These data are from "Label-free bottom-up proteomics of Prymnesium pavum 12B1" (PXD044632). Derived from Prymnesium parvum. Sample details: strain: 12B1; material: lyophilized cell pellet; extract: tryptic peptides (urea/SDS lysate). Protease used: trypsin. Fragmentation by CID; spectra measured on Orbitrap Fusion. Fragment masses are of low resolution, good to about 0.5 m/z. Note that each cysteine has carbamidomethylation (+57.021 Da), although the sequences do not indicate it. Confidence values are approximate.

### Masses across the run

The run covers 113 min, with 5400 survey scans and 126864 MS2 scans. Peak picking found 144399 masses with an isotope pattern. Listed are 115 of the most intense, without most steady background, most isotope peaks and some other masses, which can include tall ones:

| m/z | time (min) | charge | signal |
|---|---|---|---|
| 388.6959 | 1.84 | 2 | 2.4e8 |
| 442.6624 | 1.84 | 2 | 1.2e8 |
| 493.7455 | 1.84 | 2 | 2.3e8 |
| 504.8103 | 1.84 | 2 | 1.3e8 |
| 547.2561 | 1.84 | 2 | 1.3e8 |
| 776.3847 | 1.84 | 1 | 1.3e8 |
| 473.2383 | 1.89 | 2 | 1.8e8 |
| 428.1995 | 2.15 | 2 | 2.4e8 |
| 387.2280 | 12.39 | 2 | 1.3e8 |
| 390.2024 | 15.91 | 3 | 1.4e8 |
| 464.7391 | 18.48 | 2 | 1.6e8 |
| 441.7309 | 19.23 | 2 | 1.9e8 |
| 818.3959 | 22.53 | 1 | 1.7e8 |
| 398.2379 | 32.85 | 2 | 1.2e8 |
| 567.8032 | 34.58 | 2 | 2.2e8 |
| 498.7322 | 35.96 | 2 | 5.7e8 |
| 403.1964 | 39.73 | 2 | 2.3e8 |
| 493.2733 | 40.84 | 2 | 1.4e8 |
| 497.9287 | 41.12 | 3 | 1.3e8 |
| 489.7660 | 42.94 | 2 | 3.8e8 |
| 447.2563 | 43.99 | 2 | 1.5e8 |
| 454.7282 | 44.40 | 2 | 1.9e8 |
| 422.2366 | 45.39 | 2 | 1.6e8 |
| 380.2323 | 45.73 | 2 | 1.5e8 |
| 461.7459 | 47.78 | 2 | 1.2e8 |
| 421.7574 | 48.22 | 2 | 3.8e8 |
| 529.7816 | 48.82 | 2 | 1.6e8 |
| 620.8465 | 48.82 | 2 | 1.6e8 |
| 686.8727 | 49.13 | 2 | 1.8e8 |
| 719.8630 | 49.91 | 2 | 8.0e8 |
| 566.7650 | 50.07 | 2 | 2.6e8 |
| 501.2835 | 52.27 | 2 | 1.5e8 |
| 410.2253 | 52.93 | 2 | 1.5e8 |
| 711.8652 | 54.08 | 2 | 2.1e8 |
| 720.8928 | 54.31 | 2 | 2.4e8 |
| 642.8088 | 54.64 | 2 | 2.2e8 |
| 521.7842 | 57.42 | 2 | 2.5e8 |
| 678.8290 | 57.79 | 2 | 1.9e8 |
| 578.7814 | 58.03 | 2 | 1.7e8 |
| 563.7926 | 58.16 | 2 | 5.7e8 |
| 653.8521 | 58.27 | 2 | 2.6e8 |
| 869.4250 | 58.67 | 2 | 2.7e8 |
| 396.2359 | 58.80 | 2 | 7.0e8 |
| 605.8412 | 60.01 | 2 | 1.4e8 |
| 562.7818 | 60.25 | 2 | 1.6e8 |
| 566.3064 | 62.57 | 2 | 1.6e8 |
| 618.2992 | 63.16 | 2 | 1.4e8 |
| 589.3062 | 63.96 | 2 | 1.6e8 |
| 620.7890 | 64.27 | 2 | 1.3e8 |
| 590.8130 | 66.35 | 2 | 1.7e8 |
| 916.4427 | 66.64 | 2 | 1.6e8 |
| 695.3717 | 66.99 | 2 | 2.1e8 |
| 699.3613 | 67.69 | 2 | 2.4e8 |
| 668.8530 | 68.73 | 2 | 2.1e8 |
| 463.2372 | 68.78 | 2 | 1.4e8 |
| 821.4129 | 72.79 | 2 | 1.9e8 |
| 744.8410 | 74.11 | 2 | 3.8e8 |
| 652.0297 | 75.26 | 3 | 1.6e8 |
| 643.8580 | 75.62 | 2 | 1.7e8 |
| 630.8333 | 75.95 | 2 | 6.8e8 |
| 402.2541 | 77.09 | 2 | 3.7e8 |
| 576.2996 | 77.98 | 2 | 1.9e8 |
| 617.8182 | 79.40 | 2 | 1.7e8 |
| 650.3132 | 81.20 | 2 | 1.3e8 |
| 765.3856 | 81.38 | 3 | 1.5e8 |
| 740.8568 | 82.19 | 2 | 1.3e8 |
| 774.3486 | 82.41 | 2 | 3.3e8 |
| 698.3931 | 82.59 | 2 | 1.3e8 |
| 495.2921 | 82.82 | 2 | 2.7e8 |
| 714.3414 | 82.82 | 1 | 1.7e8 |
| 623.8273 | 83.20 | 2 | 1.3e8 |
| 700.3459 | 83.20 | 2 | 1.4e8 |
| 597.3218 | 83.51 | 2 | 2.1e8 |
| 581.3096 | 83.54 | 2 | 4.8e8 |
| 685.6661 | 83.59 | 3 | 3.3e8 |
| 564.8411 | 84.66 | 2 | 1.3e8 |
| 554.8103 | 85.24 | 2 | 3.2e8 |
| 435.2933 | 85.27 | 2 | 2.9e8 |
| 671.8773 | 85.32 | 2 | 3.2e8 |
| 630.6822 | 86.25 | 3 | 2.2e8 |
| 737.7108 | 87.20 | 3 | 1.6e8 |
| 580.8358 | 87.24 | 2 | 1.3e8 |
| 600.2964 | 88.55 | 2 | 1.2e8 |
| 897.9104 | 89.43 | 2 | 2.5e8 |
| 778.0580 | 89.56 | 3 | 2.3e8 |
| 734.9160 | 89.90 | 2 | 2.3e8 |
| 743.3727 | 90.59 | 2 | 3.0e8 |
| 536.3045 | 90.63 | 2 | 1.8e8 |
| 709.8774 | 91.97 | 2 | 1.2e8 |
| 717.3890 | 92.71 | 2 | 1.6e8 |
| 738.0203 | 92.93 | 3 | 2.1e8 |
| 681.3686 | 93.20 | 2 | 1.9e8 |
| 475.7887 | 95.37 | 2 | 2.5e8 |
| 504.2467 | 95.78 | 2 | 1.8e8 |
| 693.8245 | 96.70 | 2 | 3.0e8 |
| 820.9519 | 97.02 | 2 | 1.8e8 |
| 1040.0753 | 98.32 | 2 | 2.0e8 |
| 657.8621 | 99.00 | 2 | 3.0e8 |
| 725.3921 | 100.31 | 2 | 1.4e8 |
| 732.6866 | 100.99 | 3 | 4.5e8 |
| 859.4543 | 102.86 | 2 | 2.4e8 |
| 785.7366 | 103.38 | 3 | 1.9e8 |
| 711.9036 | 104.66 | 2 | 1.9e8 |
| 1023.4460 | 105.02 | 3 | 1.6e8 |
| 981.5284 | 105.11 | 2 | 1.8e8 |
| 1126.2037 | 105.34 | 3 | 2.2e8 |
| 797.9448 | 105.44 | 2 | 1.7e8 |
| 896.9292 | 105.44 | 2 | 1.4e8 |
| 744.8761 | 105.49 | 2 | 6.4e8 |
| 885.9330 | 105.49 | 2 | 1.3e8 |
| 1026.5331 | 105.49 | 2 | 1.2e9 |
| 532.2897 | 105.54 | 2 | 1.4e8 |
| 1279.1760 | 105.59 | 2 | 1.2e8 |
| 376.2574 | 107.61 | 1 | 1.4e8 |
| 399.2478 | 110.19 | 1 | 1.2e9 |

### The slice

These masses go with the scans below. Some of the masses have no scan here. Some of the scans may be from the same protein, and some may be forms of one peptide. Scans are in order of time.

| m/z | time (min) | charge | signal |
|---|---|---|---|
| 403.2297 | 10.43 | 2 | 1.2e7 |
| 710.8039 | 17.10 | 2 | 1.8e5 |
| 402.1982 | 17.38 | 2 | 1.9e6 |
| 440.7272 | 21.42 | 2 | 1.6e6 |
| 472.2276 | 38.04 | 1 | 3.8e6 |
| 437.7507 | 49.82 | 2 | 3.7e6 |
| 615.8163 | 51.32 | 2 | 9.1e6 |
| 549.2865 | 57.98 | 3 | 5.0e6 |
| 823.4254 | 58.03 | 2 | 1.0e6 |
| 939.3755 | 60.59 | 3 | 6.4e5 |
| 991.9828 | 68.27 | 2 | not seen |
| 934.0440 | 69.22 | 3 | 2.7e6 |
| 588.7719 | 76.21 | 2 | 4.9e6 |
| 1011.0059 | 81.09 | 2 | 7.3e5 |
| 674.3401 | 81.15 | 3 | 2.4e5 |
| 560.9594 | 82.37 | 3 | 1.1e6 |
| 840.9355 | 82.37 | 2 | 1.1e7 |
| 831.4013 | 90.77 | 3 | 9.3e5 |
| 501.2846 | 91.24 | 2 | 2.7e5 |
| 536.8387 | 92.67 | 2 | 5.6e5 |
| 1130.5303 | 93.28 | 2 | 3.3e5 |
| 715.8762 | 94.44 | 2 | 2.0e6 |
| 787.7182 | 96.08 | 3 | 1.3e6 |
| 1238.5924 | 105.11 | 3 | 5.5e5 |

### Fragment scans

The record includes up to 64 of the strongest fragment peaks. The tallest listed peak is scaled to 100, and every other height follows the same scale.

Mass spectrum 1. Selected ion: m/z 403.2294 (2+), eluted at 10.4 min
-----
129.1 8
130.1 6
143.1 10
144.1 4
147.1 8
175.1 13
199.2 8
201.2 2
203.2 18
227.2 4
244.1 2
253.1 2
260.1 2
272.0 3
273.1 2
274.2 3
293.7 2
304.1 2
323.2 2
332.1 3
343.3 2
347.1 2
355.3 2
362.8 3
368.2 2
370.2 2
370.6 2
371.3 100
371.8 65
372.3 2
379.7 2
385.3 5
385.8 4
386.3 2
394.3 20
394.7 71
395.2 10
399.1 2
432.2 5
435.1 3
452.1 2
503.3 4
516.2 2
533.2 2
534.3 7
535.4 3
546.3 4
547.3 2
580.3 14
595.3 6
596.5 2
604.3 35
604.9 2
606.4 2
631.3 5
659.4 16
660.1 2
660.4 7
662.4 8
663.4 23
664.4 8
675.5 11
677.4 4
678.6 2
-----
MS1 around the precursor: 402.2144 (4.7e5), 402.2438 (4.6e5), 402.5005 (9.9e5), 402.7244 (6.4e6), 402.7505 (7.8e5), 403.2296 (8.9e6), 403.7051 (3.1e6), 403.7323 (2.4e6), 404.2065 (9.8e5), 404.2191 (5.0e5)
Fragment matches: 371.3 [b4]; 394.3 [precursor-H2O++]; 175.1 [y1]; 631.3 [b6]; 435.1 [y3]; 343.3 [a4]
Rank 1: SIAVYPR
Match confidence: low
Other candidates: none close

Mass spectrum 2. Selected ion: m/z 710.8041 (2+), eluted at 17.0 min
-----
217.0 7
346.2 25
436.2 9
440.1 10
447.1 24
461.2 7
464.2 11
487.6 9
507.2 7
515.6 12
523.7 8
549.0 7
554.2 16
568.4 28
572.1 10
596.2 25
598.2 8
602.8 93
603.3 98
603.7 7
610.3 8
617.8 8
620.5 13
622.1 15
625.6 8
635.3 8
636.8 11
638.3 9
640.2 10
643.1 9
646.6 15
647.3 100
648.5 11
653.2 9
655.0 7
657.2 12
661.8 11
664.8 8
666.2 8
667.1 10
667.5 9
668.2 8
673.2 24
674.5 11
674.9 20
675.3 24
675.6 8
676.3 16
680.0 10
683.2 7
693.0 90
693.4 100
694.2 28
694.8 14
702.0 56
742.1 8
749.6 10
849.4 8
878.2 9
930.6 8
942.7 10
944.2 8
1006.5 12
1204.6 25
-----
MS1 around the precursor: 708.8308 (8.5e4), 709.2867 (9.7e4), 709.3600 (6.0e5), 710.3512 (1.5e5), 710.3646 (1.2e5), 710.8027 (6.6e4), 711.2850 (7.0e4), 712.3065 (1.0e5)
Fragment matches: 602.8 [y11++]; 702.0 [precursor-H2O++]; 1204.6 [y11]; 620.5 [y6]; 1006.5 [y9]; 749.6 [y7]; 440.1 [y8++]; 667.5 [y12++]; 217.0 [b2]
Rank 1: SEPTQEESAEGEK
Match confidence: very high
Other candidates: none close

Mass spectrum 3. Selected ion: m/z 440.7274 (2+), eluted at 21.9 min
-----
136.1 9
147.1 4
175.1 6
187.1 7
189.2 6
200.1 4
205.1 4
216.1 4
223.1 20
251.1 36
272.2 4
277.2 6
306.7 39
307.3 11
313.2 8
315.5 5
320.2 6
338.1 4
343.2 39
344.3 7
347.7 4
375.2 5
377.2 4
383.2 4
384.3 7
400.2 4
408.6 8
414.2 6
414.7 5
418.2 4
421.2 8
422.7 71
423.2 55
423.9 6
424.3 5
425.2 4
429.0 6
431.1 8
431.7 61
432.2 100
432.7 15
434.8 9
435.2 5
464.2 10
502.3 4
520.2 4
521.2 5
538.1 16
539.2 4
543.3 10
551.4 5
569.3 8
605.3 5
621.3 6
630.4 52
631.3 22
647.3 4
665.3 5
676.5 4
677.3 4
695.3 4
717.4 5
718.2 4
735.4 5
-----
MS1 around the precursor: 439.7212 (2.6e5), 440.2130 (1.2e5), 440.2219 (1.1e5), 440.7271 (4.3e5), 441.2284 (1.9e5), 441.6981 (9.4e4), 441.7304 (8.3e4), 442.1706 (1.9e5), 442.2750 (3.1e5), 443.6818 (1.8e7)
Fragment matches: 431.7 [precursor-H2O++]; 630.4 [y6]; 343.2 [y3]; 251.1 [b2]; 631.3 [y6 M+1]; 223.1 [a2]; 538.1 [b5]; 543.3 [y5]; 421.2 [b4-H2O]; 175.1 [y1]; 320.2 [b3-H2O]; 717.4 [y7]; 338.1 [b3]; 539.2 [b5 M+1]; 520.2 [b5-H2O]
Rank 1: YSSTVPAR
Match confidence: high
Other candidates: none close

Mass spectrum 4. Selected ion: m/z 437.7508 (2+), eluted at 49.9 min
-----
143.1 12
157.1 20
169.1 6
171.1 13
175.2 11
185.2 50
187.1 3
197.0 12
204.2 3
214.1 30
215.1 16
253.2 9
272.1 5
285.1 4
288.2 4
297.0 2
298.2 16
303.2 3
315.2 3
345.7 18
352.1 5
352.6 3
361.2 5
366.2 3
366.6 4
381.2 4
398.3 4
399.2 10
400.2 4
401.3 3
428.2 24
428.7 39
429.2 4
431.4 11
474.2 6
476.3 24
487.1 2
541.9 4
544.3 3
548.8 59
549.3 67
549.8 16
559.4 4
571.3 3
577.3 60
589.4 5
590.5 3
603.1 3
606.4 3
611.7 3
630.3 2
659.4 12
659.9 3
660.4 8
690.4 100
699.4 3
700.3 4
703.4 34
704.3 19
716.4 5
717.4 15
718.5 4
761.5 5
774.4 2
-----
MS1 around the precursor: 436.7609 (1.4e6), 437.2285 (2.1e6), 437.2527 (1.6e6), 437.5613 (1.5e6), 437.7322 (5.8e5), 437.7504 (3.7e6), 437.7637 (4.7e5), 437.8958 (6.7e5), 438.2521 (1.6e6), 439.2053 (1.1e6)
Fragment matches: 690.4 [y6]; 577.3 [y5]; 185.2 [b2]; 428.7 [precursor-H2O++]; 476.3 [y4]; 157.1 [a2 or y1-H2O]; 345.7 [y6++]; 298.2 [b3]; 175.2 [y1]; 399.2 [b4]; 761.5 [y7]; 361.2 [y3]; 400.2 [b4 M+1]
Rank 1: LAITDSVR
Match confidence: very high
Other candidates: none close

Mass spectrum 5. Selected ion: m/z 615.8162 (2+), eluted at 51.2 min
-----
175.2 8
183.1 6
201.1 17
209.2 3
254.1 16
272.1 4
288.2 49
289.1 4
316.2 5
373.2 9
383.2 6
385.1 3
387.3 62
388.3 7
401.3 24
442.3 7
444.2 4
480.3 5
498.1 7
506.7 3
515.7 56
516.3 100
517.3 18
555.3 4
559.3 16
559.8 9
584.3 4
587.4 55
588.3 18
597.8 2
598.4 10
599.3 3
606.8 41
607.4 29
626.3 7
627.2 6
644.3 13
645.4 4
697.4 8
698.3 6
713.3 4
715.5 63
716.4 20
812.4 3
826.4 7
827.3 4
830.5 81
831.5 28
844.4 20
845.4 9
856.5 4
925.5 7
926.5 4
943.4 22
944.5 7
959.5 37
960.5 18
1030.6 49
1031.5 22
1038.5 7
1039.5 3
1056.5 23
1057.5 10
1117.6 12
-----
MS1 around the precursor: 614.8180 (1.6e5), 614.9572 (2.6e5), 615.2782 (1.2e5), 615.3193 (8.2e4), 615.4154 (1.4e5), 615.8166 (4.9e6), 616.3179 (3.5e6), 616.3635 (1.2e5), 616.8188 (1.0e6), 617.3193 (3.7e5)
Fragment matches: 516.3 [y4]; 830.5 [y7]; 715.5 [y6]; 387.3 [y3]; 515.7 [y9++]; 587.4 [y5]; 288.2 [y2]; 1030.6 [y9]; 606.8 [precursor-H2O++]; 959.5 [y8]; 831.5 [y7 M+1]; 401.3 [b4]; 1056.5 [b10]; 1031.5 [y9 M+1]; 943.4 [b9]; 716.4 [y6 M+1]; 844.4 [b8]; 960.5 [y8 M+1]; 517.3 [y4 M+1]; 588.3 [y5 M+1]; 201.1 [b2]; 254.1 [b3-H2O]; 559.3 [y10++]; 644.3 [b6]; 1117.6 [y10]; 1057.5 [b10 M+1]; 845.4 [b8 M+1]; 373.2 [a4]; 175.2 [y1]; 925.5 [b9-H2O]; 826.4 [b8-H2O]; 626.3 [b6-H2O]; 388.3 [y3 M+1]; 944.5 [b9 M+1]; 1038.5 [b10-H2O]; 383.2 [b4-H2O]; 183.1 [b2-H2O]; 480.3 [y8++]; 272.1 [b3]; 827.3 [b8-H2O M+1]; 645.4 [b6 M+1]; 812.4 [y7-H2O]
Rank 1: LSAEDQAEVIR
Match confidence: very high
Other candidates: none close

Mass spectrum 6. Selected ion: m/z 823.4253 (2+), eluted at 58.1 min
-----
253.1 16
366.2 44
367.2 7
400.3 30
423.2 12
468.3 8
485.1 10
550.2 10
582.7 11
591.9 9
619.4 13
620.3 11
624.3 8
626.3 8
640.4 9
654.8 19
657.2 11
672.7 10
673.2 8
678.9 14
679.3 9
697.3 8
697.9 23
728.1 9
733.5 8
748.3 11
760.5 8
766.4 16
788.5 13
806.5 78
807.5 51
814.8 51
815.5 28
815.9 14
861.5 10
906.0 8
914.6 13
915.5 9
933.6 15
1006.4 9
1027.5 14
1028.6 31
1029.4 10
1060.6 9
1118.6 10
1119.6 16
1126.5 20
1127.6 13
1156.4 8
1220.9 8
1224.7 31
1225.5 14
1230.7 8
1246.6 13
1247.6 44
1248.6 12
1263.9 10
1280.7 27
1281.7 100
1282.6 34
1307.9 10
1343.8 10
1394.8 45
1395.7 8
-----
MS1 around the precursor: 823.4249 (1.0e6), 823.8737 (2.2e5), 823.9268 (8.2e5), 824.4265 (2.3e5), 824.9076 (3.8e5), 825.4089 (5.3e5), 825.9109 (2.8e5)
Fragment matches: 814.8 [precursor-H2O++]; 366.2 [b3]; 400.3 [y4]; 1280.7 [y12]; 1126.5 [y10]; 253.1 [b2]; 1027.5 [y9]; 619.4 [b6]; 1127.6 [y10 M+1]; 1246.6 [b11]; 914.6 [y8]; 423.2 [b4]; 1118.6 [b10]; 915.5 [y8 M+1]; 697.3 [y13++]; 367.2 [b3 M+1]
Rank 1: DHLGPVLQEEQPGVK
Match confidence: very high
Other candidates: none close

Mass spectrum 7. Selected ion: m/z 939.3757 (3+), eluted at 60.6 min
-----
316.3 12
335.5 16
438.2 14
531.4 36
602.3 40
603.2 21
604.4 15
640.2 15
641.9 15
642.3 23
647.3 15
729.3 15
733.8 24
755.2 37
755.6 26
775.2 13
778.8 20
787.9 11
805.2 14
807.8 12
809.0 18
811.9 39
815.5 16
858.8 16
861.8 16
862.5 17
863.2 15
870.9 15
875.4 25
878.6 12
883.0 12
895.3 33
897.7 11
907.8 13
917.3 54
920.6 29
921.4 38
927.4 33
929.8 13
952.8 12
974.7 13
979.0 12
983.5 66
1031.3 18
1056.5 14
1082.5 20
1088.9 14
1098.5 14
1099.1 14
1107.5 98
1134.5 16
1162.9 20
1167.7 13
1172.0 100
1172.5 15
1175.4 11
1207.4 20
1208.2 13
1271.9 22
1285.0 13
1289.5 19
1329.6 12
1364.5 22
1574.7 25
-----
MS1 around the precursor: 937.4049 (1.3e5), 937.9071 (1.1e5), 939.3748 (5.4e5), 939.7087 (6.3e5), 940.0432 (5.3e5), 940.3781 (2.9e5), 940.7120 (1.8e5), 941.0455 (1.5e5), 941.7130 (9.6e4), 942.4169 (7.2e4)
Fragment matches: 1172.0 [y22++]; 1107.5 [y21++]; 983.5 [y9]; 917.3 [b18++]; 811.9 [y15++]; 755.2 [y7]; 920.6 [y26+++]; 1574.7 [b16]; 642.3 [b7-H2O]; 1271.9 [y24++]; 1207.4 [y23++]; 778.8 [b16-H2O++]; 1082.5 [y10]; 1031.3 [b20++]; 862.5 [b9]; 858.8 [b17-H2O++]; 729.3 [b8-H2O]; 640.2 [y6]; 1088.9 [b21++]; 1285.0 [b25++]; 1329.6 [y25++]; 787.9 [b16++]
Rank 1: GTDEAEGSDGFQHGGECVDIDSASM(+15.99)TK
Match confidence: very high
Other candidates: none close

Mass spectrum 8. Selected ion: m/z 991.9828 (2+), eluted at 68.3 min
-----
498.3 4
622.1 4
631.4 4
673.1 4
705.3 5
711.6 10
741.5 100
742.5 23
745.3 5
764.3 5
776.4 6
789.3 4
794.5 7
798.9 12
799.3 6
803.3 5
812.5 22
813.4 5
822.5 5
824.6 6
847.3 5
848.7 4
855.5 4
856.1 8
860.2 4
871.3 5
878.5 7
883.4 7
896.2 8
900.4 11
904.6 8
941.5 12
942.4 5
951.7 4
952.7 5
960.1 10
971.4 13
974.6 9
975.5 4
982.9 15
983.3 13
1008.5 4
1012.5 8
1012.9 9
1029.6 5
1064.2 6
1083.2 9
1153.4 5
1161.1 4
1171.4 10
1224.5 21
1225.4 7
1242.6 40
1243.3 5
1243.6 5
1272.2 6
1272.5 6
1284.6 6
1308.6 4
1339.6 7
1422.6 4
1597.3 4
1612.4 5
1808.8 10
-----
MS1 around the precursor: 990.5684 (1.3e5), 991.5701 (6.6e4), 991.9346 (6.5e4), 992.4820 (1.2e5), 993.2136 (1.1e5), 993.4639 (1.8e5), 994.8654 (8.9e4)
Fragment matches: 741.5 [y7]; 1242.6 [b13]; 742.5 [y7 M+1]; 812.5 [y8]; 1224.5 [b13-H2O]; 982.9 [precursor-H2O++]; 971.4 [b10]; 798.9 [y16++]; 941.5 [y9]; 900.4 [b9]; 1808.8 [b19]; 1171.4 [b12]; 1012.5 [y10]; 1225.4 [b13-H2O M+1]; 1339.6 [b14]; 794.5 [y8-H2O]; 813.4 [y8 M+1]; 1153.4 [b12-H2O]; 942.4 [y9 M+1]
Rank 1: SVAEPSEEAAAEAPPSLTAR
Match confidence: high
Other candidates: none close

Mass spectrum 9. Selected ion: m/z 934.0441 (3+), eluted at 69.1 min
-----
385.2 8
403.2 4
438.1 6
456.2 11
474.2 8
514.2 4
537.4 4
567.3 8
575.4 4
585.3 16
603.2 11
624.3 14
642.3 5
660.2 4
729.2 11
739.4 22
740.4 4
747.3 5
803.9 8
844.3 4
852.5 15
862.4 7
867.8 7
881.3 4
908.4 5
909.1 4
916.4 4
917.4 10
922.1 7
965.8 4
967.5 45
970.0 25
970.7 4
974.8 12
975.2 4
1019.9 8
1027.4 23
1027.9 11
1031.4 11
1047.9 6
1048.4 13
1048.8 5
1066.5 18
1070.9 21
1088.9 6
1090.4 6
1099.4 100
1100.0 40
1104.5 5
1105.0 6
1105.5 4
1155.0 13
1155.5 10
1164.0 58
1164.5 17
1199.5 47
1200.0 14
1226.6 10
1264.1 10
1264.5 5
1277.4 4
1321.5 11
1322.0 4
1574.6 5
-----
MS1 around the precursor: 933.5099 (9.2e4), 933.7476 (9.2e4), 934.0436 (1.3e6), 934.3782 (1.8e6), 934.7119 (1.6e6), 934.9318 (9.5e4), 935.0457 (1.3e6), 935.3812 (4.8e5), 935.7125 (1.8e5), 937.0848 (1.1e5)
Compared with scan 7, this peptide measures about 15.99 Da lighter. The peaks in common include that scan's b9, b16, b18++, b20++ and b21++. Moved by the same mass, divided by the ion's charge: scan 7's y6 to 624.3, y7 to 739.4, y9 to 967.5, y10 to 1066.5, y15++ to 803.9.
Fragment matches: 1099.4 [y21++]; 1164.0 [y22++]; 1199.5 [y23++]; 967.5 [y9]; 970.0 [y18++]; 1027.4 [y19++]; 739.4 [y7]; 1070.9 [y20++]; 1066.5 [y10]; 585.3 [b6-H2O]; 852.5 [y8]; 624.3 [y6]; 1048.4 [b11-H2O]; 1155.0 [y22-H2O++]; 974.8 [b19++]; 603.2 [b6]; 1031.4 [b20++]; 1321.5 [y25++]; 729.2 [b8-H2O]; 456.2 [b5-H2O]; 917.4 [b18++]; 1264.1 [y24++]; 1226.6 [y11]; 803.9 [y15++]; 474.2 [b5]; 385.2 [b4-H2O]; 862.4 [b9]; 1088.9 [b21++]; 1574.6 [b16]; 642.3 [b7-H2O]; 908.4 [b18-H2O++]; 747.3 [b8]; 403.2 [b4]; 740.4 [y7 M+1]; 844.3 [b9-H2O]; 537.4 [y5]; 660.2 [b7]
Rank 1: GTDEAEGSDGFQHGGECVDIDSASMTK
Match confidence: very high
Other candidates: none close

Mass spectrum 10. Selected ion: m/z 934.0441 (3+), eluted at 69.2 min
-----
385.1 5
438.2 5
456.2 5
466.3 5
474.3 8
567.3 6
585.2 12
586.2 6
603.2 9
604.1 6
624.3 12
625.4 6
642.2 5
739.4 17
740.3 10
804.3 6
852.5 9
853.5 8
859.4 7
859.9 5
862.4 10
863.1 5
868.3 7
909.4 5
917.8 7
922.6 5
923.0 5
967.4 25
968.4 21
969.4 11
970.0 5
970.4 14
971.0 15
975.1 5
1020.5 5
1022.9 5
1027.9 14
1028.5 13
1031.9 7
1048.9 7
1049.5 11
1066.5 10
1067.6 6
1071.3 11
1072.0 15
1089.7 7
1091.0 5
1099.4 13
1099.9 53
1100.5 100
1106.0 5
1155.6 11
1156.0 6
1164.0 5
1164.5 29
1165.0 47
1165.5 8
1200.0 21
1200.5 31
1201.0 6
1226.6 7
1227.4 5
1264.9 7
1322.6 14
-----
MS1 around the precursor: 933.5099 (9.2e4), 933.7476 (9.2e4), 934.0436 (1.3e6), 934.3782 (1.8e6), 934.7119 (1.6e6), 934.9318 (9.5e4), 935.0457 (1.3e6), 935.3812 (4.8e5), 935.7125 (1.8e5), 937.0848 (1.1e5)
The same precursor as scan 9 and at about the same time. Shared peaks include that scan's y8, y9, y11, y18++, y19++, y20++, y21++ and y22++.
Fragment matches: 1099.9 [y21++]; 967.4 [y9]; 739.4 [y7]; 1027.9 [y19++]; 585.2 [b6-H2O]; 624.3 [y6]; 1049.5 [y10-NH3]; 1071.3 [y20++]; 740.3 [y7 M+1]; 1066.5 [b11 or y10]; 862.4 [b9]; 603.2 [b6]; 852.5 [y8]; 474.3 [b5]; 1226.6 [y11]; 586.2 [b6-H2O M+1]; 625.4 [y6 M+1]; 642.2 [b7-H2O]; 1227.4 [y11 M+1]; 970.0 [y18++]; 466.3 [y4]; 975.1 [b19++]; 1164.0 [y22++]; 385.1 [b4-H2O]; 456.2 [b5-H2O]
Rank 1: GTDEAEGSDGFQHGGECVDIDSASMTK
Match confidence: very high
Other candidates: none close

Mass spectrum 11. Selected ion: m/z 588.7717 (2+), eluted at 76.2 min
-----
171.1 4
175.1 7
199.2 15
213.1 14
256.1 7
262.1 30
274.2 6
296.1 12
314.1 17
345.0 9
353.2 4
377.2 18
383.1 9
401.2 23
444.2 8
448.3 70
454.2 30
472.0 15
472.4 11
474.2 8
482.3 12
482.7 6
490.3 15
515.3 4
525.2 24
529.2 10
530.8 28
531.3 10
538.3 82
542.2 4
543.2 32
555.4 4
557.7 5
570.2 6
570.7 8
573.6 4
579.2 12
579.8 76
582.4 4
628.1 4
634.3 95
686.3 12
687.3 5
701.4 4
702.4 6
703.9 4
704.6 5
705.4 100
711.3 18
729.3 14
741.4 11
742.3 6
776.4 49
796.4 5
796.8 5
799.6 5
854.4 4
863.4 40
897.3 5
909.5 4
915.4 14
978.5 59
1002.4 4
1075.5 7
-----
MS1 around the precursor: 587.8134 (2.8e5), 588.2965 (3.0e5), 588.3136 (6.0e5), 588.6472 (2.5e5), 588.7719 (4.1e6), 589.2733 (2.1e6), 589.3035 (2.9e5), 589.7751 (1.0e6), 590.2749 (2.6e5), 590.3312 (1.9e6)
Fragment matches: 705.4 [y5]; 634.3 [y4]; 538.3 [y9++]; 579.8 [precursor-H2O++]; 448.3 [y3]; 978.5 [y8]; 776.4 [y6]; 863.4 [y7]; 543.2 [b6]; 454.2 [b5-H2O]; 262.1 [y2]; 525.2 [b6-H2O]; 401.2 [b4]; 711.3 [b7-H2O]; 314.1 [b3]; 199.2 [b2]; 729.3 [b7]; 915.4 [b8]; 296.1 [b3-H2O]; 529.2 [y9-H2O++]; 383.1 [b4-H2O]; 444.2 [a5]; 175.1 [y1]; 1075.5 [y9]; 897.3 [b8-H2O]; 701.4 [a7]; 353.2 [y5++]; 1002.4 [b9]; 171.1 [a2]; 515.3 [a6]
Rank 1: TPDSAAWWSR
Match confidence: very high
Other candidates: none close

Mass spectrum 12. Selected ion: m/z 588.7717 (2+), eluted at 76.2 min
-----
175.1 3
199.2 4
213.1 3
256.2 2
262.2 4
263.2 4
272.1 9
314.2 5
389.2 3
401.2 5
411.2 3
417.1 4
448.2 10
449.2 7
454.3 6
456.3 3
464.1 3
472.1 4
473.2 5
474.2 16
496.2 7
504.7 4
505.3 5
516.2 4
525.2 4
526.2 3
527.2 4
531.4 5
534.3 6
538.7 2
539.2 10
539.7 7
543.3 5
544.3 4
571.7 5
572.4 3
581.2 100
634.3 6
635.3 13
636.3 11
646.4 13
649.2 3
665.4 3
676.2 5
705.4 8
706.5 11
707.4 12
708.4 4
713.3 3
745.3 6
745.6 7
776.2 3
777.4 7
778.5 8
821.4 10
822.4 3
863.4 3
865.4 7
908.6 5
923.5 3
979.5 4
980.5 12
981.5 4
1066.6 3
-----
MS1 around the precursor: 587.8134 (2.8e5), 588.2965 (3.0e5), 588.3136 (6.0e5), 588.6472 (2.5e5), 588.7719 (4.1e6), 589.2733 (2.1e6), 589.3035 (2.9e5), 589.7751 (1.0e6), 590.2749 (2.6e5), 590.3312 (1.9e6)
Same precursor as scan 11 and at about the same time. The peaks in common include scan 11's b4, b6, y1, y2, y3, y4, y5 and y7.
Fragment matches: 448.2 [y3]; 705.4 [y5]; 634.3 [y4]; 454.3 [b5-H2O]; 314.2 [b3]; 401.2 [b4]; 543.3 [b6]; 199.2 [b2]; 525.2 [b6-H2O]; 472.1 [b5]; 262.2 [y2]; 175.1 [y1]; 863.4 [y7]
Rank 1: TPDSAAWWSR
Match confidence: high
Other candidates: none close

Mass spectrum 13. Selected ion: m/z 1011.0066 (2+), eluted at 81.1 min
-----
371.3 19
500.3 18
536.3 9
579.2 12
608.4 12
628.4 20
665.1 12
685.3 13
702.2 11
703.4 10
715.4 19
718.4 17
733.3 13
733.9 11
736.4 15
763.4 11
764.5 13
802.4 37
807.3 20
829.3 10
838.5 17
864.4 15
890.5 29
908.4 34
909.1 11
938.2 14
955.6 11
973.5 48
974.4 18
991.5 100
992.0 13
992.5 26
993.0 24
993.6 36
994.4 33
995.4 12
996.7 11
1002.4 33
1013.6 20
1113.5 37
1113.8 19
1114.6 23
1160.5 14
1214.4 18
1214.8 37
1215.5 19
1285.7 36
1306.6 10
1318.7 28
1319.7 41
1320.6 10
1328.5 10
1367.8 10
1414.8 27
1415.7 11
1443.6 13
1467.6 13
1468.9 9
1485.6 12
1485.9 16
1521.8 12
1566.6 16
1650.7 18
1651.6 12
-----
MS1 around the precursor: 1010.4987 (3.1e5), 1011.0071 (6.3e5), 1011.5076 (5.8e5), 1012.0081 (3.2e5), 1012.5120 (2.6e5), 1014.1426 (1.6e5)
Fragment matches: 991.5 [b10-H2O]; 1113.5 [y10]; 1214.8 [y11]; 802.4 [y7]; 1285.7 [y12]; 908.4 [b9]; 1002.4 [precursor-H2O++]; 890.5 [b9-H2O]; 1414.8 [y13]; 628.4 [y5]; 807.3 [b8]; 715.4 [y6]; 371.3 [y3]; 500.3 [y4]; 1650.7 [b16]; 718.4 [b7-H2O]; 1485.9 [y14]; 736.4 [b7]; 1521.8 [b15]; 1651.6 [b16 M+1]; 1415.7 [y13 M+1]; 1306.6 [b13]; 1468.9 [y14-NH3]; 536.3 [b5]
Rank 1: AYSTLAEATTPLSSQEPVR
Match confidence: very high
Other candidates: none close

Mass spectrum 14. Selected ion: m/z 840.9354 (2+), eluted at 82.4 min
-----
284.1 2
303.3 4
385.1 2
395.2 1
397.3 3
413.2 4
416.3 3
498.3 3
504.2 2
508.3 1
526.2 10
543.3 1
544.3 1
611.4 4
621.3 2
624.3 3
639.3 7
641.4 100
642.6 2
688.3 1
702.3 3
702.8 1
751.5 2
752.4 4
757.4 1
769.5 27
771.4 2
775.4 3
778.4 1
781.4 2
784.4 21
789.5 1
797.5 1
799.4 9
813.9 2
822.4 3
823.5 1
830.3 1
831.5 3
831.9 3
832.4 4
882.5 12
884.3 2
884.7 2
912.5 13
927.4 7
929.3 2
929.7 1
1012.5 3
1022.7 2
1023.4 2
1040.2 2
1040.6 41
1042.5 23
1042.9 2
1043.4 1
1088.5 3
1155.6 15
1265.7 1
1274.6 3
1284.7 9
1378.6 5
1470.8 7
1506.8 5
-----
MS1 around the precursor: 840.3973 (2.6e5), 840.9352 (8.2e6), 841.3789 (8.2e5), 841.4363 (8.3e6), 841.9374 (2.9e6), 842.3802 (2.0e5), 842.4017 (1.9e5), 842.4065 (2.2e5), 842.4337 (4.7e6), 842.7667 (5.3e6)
Fragment matches: 641.4 [y5]; 1040.6 [b9]; 769.5 [y6]; 1042.5 [y8]; 784.4 [y13++]; 1155.6 [y9]; 912.5 [b8]; 882.5 [y7]; 526.2 [b5]; 1284.7 [y10]; 799.4 [b7]; 639.3 [b6]; 1470.8 [y12]; 1506.8 [b13]; 1378.6 [b12]; 752.4 [y6-NH3]; 303.3 [y2]; 611.4 [a6]; 397.3 [b4]; 416.3 [y3]; 1012.5 [a9]; 831.9 [precursor-H2O++]; 498.3 [a5]; 775.4 [y13-H2O++]; 624.3 [y5-NH3]; 1023.4 [b9-NH3]; 621.3 [b6-H2O]; 1022.7 [b9-H2O]; 642.6 [y5 M+1]; 781.4 [b7-H2O]; 544.3 [y4]
Rank 1: LPGEELCLQPQIQR
Match confidence: very high
Other candidates: none close

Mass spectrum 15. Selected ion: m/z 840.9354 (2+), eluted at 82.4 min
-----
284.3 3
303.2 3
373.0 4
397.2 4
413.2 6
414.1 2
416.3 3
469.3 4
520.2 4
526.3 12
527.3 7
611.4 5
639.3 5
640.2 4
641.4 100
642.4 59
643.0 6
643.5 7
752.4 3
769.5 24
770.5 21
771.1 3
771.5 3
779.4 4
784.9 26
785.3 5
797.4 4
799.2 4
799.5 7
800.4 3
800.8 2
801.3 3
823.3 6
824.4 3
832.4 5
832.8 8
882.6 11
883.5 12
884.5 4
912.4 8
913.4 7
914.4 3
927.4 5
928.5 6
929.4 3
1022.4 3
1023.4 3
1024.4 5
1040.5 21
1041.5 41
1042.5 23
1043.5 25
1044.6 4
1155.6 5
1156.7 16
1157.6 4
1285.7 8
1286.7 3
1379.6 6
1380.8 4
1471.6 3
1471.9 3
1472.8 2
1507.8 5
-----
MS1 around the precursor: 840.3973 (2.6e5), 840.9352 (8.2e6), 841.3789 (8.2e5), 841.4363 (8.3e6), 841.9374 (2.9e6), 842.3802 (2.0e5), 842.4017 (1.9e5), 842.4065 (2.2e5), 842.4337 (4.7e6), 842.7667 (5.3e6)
Same precursor as scan 14 and at about the same time. Shared peaks include scan 14's b9, y2, y3, y5, y6, y7, y9 and y13++.
Fragment matches: 641.4 [y5]; 784.9 [y13++]; 769.5 [y6]; 1040.5 [b9]; 526.3 [b5]; 882.6 [y7]; 912.4 [b8]; 799.5 [b7]; 643.0 [y10++]; 639.3 [b6]; 1155.6 [y9]; 611.4 [a6]; 397.2 [b4]; 303.2 [y2]; 1023.4 [b9-NH3]; 416.3 [y3]; 752.4 [y6-NH3]; 1022.4 [b9-H2O]; 800.4 [b7 M+1]
Rank 1: LPGEELCLQPQIQR
Match confidence: very high
Other candidates: none close

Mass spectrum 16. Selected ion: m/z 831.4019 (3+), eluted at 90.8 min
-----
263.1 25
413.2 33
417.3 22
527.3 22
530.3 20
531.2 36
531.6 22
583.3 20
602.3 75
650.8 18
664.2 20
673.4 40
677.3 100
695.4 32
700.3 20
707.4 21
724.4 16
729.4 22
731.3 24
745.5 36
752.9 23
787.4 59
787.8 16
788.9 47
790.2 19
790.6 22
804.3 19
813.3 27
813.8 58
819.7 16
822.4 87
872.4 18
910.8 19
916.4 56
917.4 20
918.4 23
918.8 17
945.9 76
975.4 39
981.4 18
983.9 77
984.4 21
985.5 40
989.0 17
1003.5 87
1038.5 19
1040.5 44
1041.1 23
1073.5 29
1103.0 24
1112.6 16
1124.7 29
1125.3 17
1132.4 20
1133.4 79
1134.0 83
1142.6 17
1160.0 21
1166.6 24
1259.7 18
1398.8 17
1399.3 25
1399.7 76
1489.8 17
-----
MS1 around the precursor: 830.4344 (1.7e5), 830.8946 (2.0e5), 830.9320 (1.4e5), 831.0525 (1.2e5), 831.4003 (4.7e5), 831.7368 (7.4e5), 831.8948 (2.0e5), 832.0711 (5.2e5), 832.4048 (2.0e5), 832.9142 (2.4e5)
Fragment matches: 677.3 [y12++]; 1003.5 [y9 or b10]; 1134.0 [y21++]; 983.9 [y18++]; 945.9 [b18++]; 602.3 [y5]; 787.4 [y7]; 916.4 [y8]; 788.9 [y14++ or b15++]; 1040.5 [y19++]; 673.4 [y6]; 985.5 [b10-H2O or y9-H2O]; 745.5 [y13++ or b14++]; 531.2 [y4]; 413.2 [b4]; 1124.7 [y21-H2O++]; 1103.0 [b21++]; 1166.6 [y10]; 417.3 [y3]; 1160.0 [b22++]; 583.3 [b6]; 917.4 [y8 M+1]; 664.2 [b13++]; 910.8 [b17++]; 1038.5 [b20++]; 981.4 [b19++]; 1489.8 [b14 or y13]
Rank 1: IIGELGGYISHDAYSENAANELR
Match confidence: very high
Other candidates: none close

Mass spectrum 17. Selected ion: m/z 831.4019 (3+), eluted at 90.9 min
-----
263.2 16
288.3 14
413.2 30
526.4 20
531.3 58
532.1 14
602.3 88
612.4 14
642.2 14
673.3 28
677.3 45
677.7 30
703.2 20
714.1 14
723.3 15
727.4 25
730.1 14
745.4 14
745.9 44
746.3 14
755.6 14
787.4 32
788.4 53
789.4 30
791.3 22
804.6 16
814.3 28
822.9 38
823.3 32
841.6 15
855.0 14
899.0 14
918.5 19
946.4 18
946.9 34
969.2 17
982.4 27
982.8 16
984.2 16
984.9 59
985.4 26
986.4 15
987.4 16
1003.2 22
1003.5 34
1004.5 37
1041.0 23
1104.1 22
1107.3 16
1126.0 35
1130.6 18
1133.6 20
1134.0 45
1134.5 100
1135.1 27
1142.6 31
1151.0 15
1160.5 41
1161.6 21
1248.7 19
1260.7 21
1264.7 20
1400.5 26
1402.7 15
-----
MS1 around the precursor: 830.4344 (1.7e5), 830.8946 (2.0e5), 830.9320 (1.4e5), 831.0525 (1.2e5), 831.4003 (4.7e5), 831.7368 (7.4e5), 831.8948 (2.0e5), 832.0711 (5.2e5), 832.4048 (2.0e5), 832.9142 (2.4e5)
The same precursor as scan 16 and at about the same time. Recurring here: scan 16's y4, y5, y6, y7, y12++, y18++, y19++ and y21++.
Fragment matches: 602.3 [y5]; 531.3 [y4]; 677.3 [y12++]; 1003.5 [b10 or y9]; 787.4 [y7]; 413.2 [b4]; 673.3 [y6]; 1041.0 [y19++]; 1133.6 [y21++]; 526.4 [b5]; 946.4 [b18++ or y17-H2O++]; 984.2 [y18++]; 1151.0 [b22-NH3++ or b22-H2O++]; 288.3 [y2]; 612.4 [a7 or y16-H2O+++]; 532.1 [y4 M+1]; 745.4 [b14++ or y13++]
Rank 1: IIGELGGYISHDAYSENAANELR
Match confidence: very high
Other candidates: none close

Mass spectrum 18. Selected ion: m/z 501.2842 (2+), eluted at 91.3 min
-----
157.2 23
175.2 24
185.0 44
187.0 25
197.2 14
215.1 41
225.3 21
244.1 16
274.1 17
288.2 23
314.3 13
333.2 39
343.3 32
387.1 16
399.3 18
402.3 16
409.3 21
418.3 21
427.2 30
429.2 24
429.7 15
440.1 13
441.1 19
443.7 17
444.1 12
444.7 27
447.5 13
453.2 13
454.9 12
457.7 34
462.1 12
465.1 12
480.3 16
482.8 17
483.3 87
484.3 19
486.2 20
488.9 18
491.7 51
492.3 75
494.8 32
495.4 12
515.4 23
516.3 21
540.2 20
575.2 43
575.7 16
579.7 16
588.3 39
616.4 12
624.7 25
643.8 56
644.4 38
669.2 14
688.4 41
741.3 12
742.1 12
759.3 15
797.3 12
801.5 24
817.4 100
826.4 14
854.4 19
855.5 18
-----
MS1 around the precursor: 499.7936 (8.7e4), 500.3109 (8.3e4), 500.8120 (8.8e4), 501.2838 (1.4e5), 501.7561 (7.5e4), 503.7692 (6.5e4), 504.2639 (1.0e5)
Fragment matches: 817.4 [y6]; 492.3 [precursor-H2O++]; 185.0 [b2]; 575.2 [y4]; 688.4 [y5]; 333.2 [y2]; 427.2 [b4]; 444.7 [y7++]; 157.2 [a2]; 288.2 [y4++]; 409.3 [y6++ or b4-H2O]; 314.3 [b3]; 462.1 [y3]
Rank 1: LAELLEWK
Match confidence: very high
Other candidates: none close

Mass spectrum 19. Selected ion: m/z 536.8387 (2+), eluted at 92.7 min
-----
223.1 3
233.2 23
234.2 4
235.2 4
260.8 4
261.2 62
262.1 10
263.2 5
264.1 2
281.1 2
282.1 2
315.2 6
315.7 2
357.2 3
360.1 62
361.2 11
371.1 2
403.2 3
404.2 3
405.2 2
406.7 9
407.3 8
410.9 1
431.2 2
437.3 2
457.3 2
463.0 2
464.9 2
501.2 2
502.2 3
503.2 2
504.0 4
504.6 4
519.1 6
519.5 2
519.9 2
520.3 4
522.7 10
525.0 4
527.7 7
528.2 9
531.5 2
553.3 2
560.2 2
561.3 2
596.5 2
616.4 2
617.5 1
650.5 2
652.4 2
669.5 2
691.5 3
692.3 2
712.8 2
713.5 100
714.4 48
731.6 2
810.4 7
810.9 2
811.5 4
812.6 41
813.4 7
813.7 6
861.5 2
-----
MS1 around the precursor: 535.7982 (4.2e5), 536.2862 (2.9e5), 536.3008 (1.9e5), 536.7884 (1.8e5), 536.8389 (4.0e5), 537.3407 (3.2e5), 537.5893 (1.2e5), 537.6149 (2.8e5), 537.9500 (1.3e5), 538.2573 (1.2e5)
Fragment matches: 713.5 [y7]; 261.2 [b2]; 360.1 [b3]; 714.4 [y7 M+1]; 812.6 [y8]; 233.2 [a2]; 361.2 [b3 M+1]; 406.7 [y8++]; 813.4 [y8 M+1]; 404.2 [y4]
Rank 1: IFVPIVGTVK
Match confidence: very high
Other candidates: none close

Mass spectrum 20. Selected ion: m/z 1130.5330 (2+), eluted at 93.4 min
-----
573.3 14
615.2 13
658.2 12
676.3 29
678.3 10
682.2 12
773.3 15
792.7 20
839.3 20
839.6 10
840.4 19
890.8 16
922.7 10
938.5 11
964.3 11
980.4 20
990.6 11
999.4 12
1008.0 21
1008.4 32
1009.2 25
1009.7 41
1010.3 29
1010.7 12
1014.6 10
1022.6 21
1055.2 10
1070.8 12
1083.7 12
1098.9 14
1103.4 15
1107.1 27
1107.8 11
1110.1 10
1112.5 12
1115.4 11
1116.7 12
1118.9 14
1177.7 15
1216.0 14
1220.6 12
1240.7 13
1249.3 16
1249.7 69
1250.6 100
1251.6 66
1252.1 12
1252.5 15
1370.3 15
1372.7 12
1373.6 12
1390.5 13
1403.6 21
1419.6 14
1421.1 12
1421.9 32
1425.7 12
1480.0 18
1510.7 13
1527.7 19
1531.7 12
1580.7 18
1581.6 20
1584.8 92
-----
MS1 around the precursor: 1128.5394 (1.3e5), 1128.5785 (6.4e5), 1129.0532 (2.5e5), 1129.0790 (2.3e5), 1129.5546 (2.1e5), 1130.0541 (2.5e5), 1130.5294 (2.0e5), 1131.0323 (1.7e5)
Fragment matches: no assignments
Rank 1: unidentified

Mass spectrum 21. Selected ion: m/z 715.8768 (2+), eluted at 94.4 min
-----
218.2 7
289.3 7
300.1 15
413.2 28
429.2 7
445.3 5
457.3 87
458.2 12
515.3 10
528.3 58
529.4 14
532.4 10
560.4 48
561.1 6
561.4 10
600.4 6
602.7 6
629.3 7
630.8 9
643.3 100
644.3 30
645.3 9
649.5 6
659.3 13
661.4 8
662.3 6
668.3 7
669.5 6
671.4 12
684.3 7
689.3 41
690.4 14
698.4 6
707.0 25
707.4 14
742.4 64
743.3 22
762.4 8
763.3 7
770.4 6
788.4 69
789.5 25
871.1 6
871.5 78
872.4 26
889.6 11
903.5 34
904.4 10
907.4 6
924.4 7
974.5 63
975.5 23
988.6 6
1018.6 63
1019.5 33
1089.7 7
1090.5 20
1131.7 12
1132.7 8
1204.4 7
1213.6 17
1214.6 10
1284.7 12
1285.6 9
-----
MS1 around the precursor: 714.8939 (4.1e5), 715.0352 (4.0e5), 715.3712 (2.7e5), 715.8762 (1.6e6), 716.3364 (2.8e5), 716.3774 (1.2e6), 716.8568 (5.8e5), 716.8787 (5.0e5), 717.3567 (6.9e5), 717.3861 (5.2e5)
Fragment matches: 643.3 [y7]; 457.3 [y5]; 871.5 [y9]; 788.4 [b7]; 742.4 [y8]; 1018.6 [y10]; 974.5 [b9]; 528.3 [y6]; 560.4 [b5]; 689.3 [b6]; 903.5 [b8]; 1019.5 [y10 M+1]; 644.3 [y7 M+1]; 413.2 [b4]; 872.4 [y9 M+1]; 707.0 [precursor-H2O++]; 789.5 [b7 M+1]; 975.5 [b9 M+1]; 743.3 [y8 M+1]; 1213.6 [b12]; 300.1 [b3]; 529.4 [y6 M+1]; 690.4 [b6 M+1]; 458.2 [y5 M+1]; 671.4 [b6-H2O]; 1284.7 [b13]; 1131.7 [y11]; 904.4 [b8 M+1]; 532.4 [a5]; 1214.6 [b12 M+1]; 1285.6 [b13 M+1]; 630.8 [y12++]; 661.4 [a6]; 1132.7 [y11 M+1]; 289.3 [y3]; 218.2 [y2]; 770.4 [b7-H2O]
Rank 1: GLELFEVDAPAAAK
Match confidence: very high
Other candidates: none close

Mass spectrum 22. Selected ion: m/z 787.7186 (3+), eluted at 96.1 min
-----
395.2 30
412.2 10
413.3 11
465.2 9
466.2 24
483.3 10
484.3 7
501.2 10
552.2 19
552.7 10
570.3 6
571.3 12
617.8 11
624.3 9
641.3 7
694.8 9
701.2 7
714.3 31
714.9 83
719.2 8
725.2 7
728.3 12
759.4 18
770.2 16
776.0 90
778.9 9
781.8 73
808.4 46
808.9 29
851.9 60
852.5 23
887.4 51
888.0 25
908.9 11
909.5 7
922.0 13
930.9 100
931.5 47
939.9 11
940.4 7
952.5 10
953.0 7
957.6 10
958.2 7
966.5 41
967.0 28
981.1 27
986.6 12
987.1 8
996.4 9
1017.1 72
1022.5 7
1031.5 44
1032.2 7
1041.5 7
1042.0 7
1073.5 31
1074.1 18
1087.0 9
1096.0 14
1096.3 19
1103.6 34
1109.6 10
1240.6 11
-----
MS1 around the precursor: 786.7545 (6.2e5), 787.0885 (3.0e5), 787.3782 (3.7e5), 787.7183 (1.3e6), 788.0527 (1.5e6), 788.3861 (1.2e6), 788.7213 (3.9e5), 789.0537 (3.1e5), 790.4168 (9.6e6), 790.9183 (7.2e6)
Fragment matches: 930.9 [y17++ or b18++]; 781.8 [precursor-H2O+++]; 1017.1 [y19++]; 851.9 [y15++]; 887.4 [y16++]; 808.4 [y14++]; 966.5 [y18++]; 1103.6 [y9]; 1073.5 [y20++]; 922.0 [b18-H2O++ or y17-H2O++]; 728.3 [b8-H2O]; 571.3 [b6-NH3]; 617.8 [y10++]; 1240.6 [b13-H2O]; 483.3 [b5-H2O or y4-H2O]; 957.6 [b10 or y18-H2O++]; 412.2 [b4-H2O]; 501.2 [y4 or b5]; 996.4 [b11-H2O]; 641.3 [b7-H2O]; 940.4 [b10-NH3]; 570.3 [b6-H2O]
Rank 1: QSLTASASPNGLMPSMMRPWAK
Match confidence: very high
Other candidates: none close

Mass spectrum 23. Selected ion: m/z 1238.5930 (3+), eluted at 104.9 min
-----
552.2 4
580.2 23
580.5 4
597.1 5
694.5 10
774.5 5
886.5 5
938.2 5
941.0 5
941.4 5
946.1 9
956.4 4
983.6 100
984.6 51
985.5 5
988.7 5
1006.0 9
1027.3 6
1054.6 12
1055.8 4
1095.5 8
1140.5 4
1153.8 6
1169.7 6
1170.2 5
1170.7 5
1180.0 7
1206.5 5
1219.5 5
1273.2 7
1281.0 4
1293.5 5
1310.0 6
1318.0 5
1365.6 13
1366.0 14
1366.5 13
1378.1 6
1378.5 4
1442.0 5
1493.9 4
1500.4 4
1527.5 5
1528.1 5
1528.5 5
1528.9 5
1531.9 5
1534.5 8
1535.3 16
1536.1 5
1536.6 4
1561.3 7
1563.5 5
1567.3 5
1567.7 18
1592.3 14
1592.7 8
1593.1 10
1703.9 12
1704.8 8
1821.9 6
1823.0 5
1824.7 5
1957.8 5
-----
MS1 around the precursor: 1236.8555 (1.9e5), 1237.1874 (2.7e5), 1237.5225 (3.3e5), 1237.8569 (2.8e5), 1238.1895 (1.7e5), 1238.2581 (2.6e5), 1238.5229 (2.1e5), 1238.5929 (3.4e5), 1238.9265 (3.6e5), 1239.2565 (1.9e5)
Fragment matches: 983.6 [y9]; 984.6 [y9 M+1]; 580.2 [b6]; 1567.7 [y30++]; 1366.0 [b27++]; 1703.9 [b17]; 1054.6 [y10]; 1704.8 [b17 M+1]; 1169.7 [y11]; 774.5 [b8]; 886.5 [y8]; 1493.9 [b15]
Rank 1: GEAPPQPPPPPSPEDPLPEVEAEDADAPPSEVDVLK picked at isotope +1
Match confidence: high
Other candidates: none close

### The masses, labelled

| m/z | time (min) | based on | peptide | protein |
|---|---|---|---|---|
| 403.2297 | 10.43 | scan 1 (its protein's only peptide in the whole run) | SIAVYPR (only a guess) | EF-hand domain-containing protein (A0AB34JP40), if the peptide is right (rests on one peptide) |
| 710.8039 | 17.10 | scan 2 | SEPTQEESAEGEK | PWWP domain-containing protein (A0AB34JU57) |
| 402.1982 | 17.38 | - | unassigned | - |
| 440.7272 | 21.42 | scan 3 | YSSTVPAR | non-specific serine/threonine protein kinase (A0AB34J621) |
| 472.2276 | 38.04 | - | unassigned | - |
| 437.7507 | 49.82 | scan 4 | LAITDSVR | Saccharopine dehydrogenase NADP binding domain-containing protein (A0AB34JK19) |
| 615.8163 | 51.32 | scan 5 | LSAEDQAEVIR | Glucosylceramidase (A0AB34J2U4) |
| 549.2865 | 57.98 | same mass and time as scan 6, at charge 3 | DHLGPVLQEEQPGVK | Glucosylceramidase (A0AB34J2U4) |
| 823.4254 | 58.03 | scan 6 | DHLGPVLQEEQPGVK | Glucosylceramidase (A0AB34J2U4) |
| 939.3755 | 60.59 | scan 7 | GTDEAEGSDGFQHGGECVDIDSASM(+15.99)TK | Glucosylceramidase (A0AB34J2U4) |
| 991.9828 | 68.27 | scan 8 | SVAEPSEEAAAEAPPSLTAR | non-specific serine/threonine protein kinase (A0AB34J621) |
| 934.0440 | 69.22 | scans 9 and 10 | GTDEAEGSDGFQHGGECVDIDSASMTK | Glucosylceramidase (A0AB34J2U4) |
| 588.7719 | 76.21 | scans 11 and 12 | TPDSAAWWSR | Glucosylceramidase (A0AB34J2U4) |
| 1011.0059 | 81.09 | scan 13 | AYSTLAEATTPLSSQEPVR | Nucleoporin Nup133/Nup155-like C-terminal domain-containing protein (A0AB34JWT0) |
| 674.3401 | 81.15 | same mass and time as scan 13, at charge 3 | AYSTLAEATTPLSSQEPVR | Nucleoporin Nup133/Nup155-like C-terminal domain-containing protein (A0AB34JWT0) |
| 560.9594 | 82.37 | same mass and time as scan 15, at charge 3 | LPGEELCLQPQIQR | Glucosylceramidase (A0AB34J2U4) |
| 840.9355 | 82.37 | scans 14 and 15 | LPGEELCLQPQIQR | Glucosylceramidase (A0AB34J2U4) |
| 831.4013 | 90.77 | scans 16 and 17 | IIGELGGYISHDAYSENAANELR | Nucleoporin Nup133/Nup155-like C-terminal domain-containing protein (A0AB34JWT0) |
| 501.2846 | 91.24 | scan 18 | LAELLEWK | PWWP domain-containing protein (A0AB34JU57) |
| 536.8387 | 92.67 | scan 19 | IFVPIVGTVK | Nucleoporin Nup133/Nup155-like C-terminal domain-containing protein (A0AB34JWT0) |
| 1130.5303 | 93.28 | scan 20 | unassigned | - |
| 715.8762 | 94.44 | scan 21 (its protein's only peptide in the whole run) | GLELFEVDAPAAAK | SUI1 domain-containing protein (A0AB34JAJ4) (rests on one peptide) |
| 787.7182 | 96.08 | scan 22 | QSLTASASPNGLMPSMMRPWAK | Glucosylceramidase (A0AB34J2U4) |
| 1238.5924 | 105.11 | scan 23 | GEAPPQPPPPPSPEDPLPEVEAEDADAPPSEVDVLK picked at isotope +1 | GrpE protein homolog (A0AB34IRG5) |

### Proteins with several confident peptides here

- Scans 2 and 18: 2 peptides of PWWP domain-containing protein (AB1Y20_020082, A0AB34JU57). These scans cover residues 686-698 and 749-756 of its 829 residues.
- Scans 3 and 8: 2 peptides of non-specific serine/threonine protein kinase (AB1Y20_005262, A0AB34J621). These scans cover residues 779-786 and 807-826 of its 943 residues.
- Scans 5, 6, 7, 9, 10, 11, 12, 14, 15 and 22: 6 peptides of Glucosylceramidase (AB1Y20_005708, A0AB34J2U4). These scans cover residues 81-91, 186-207, 254-268, 339-348, 476-502 and 590-603 of its 753 residues.
- Scans 13, 16, 17 and 19: 3 peptides of Nucleoporin Nup133/Nup155-like C-terminal domain-containing protein (AB1Y20_014887, A0AB34JWT0). These scans cover residues 145-154, 377-395 and 667-689 of its 705 residues.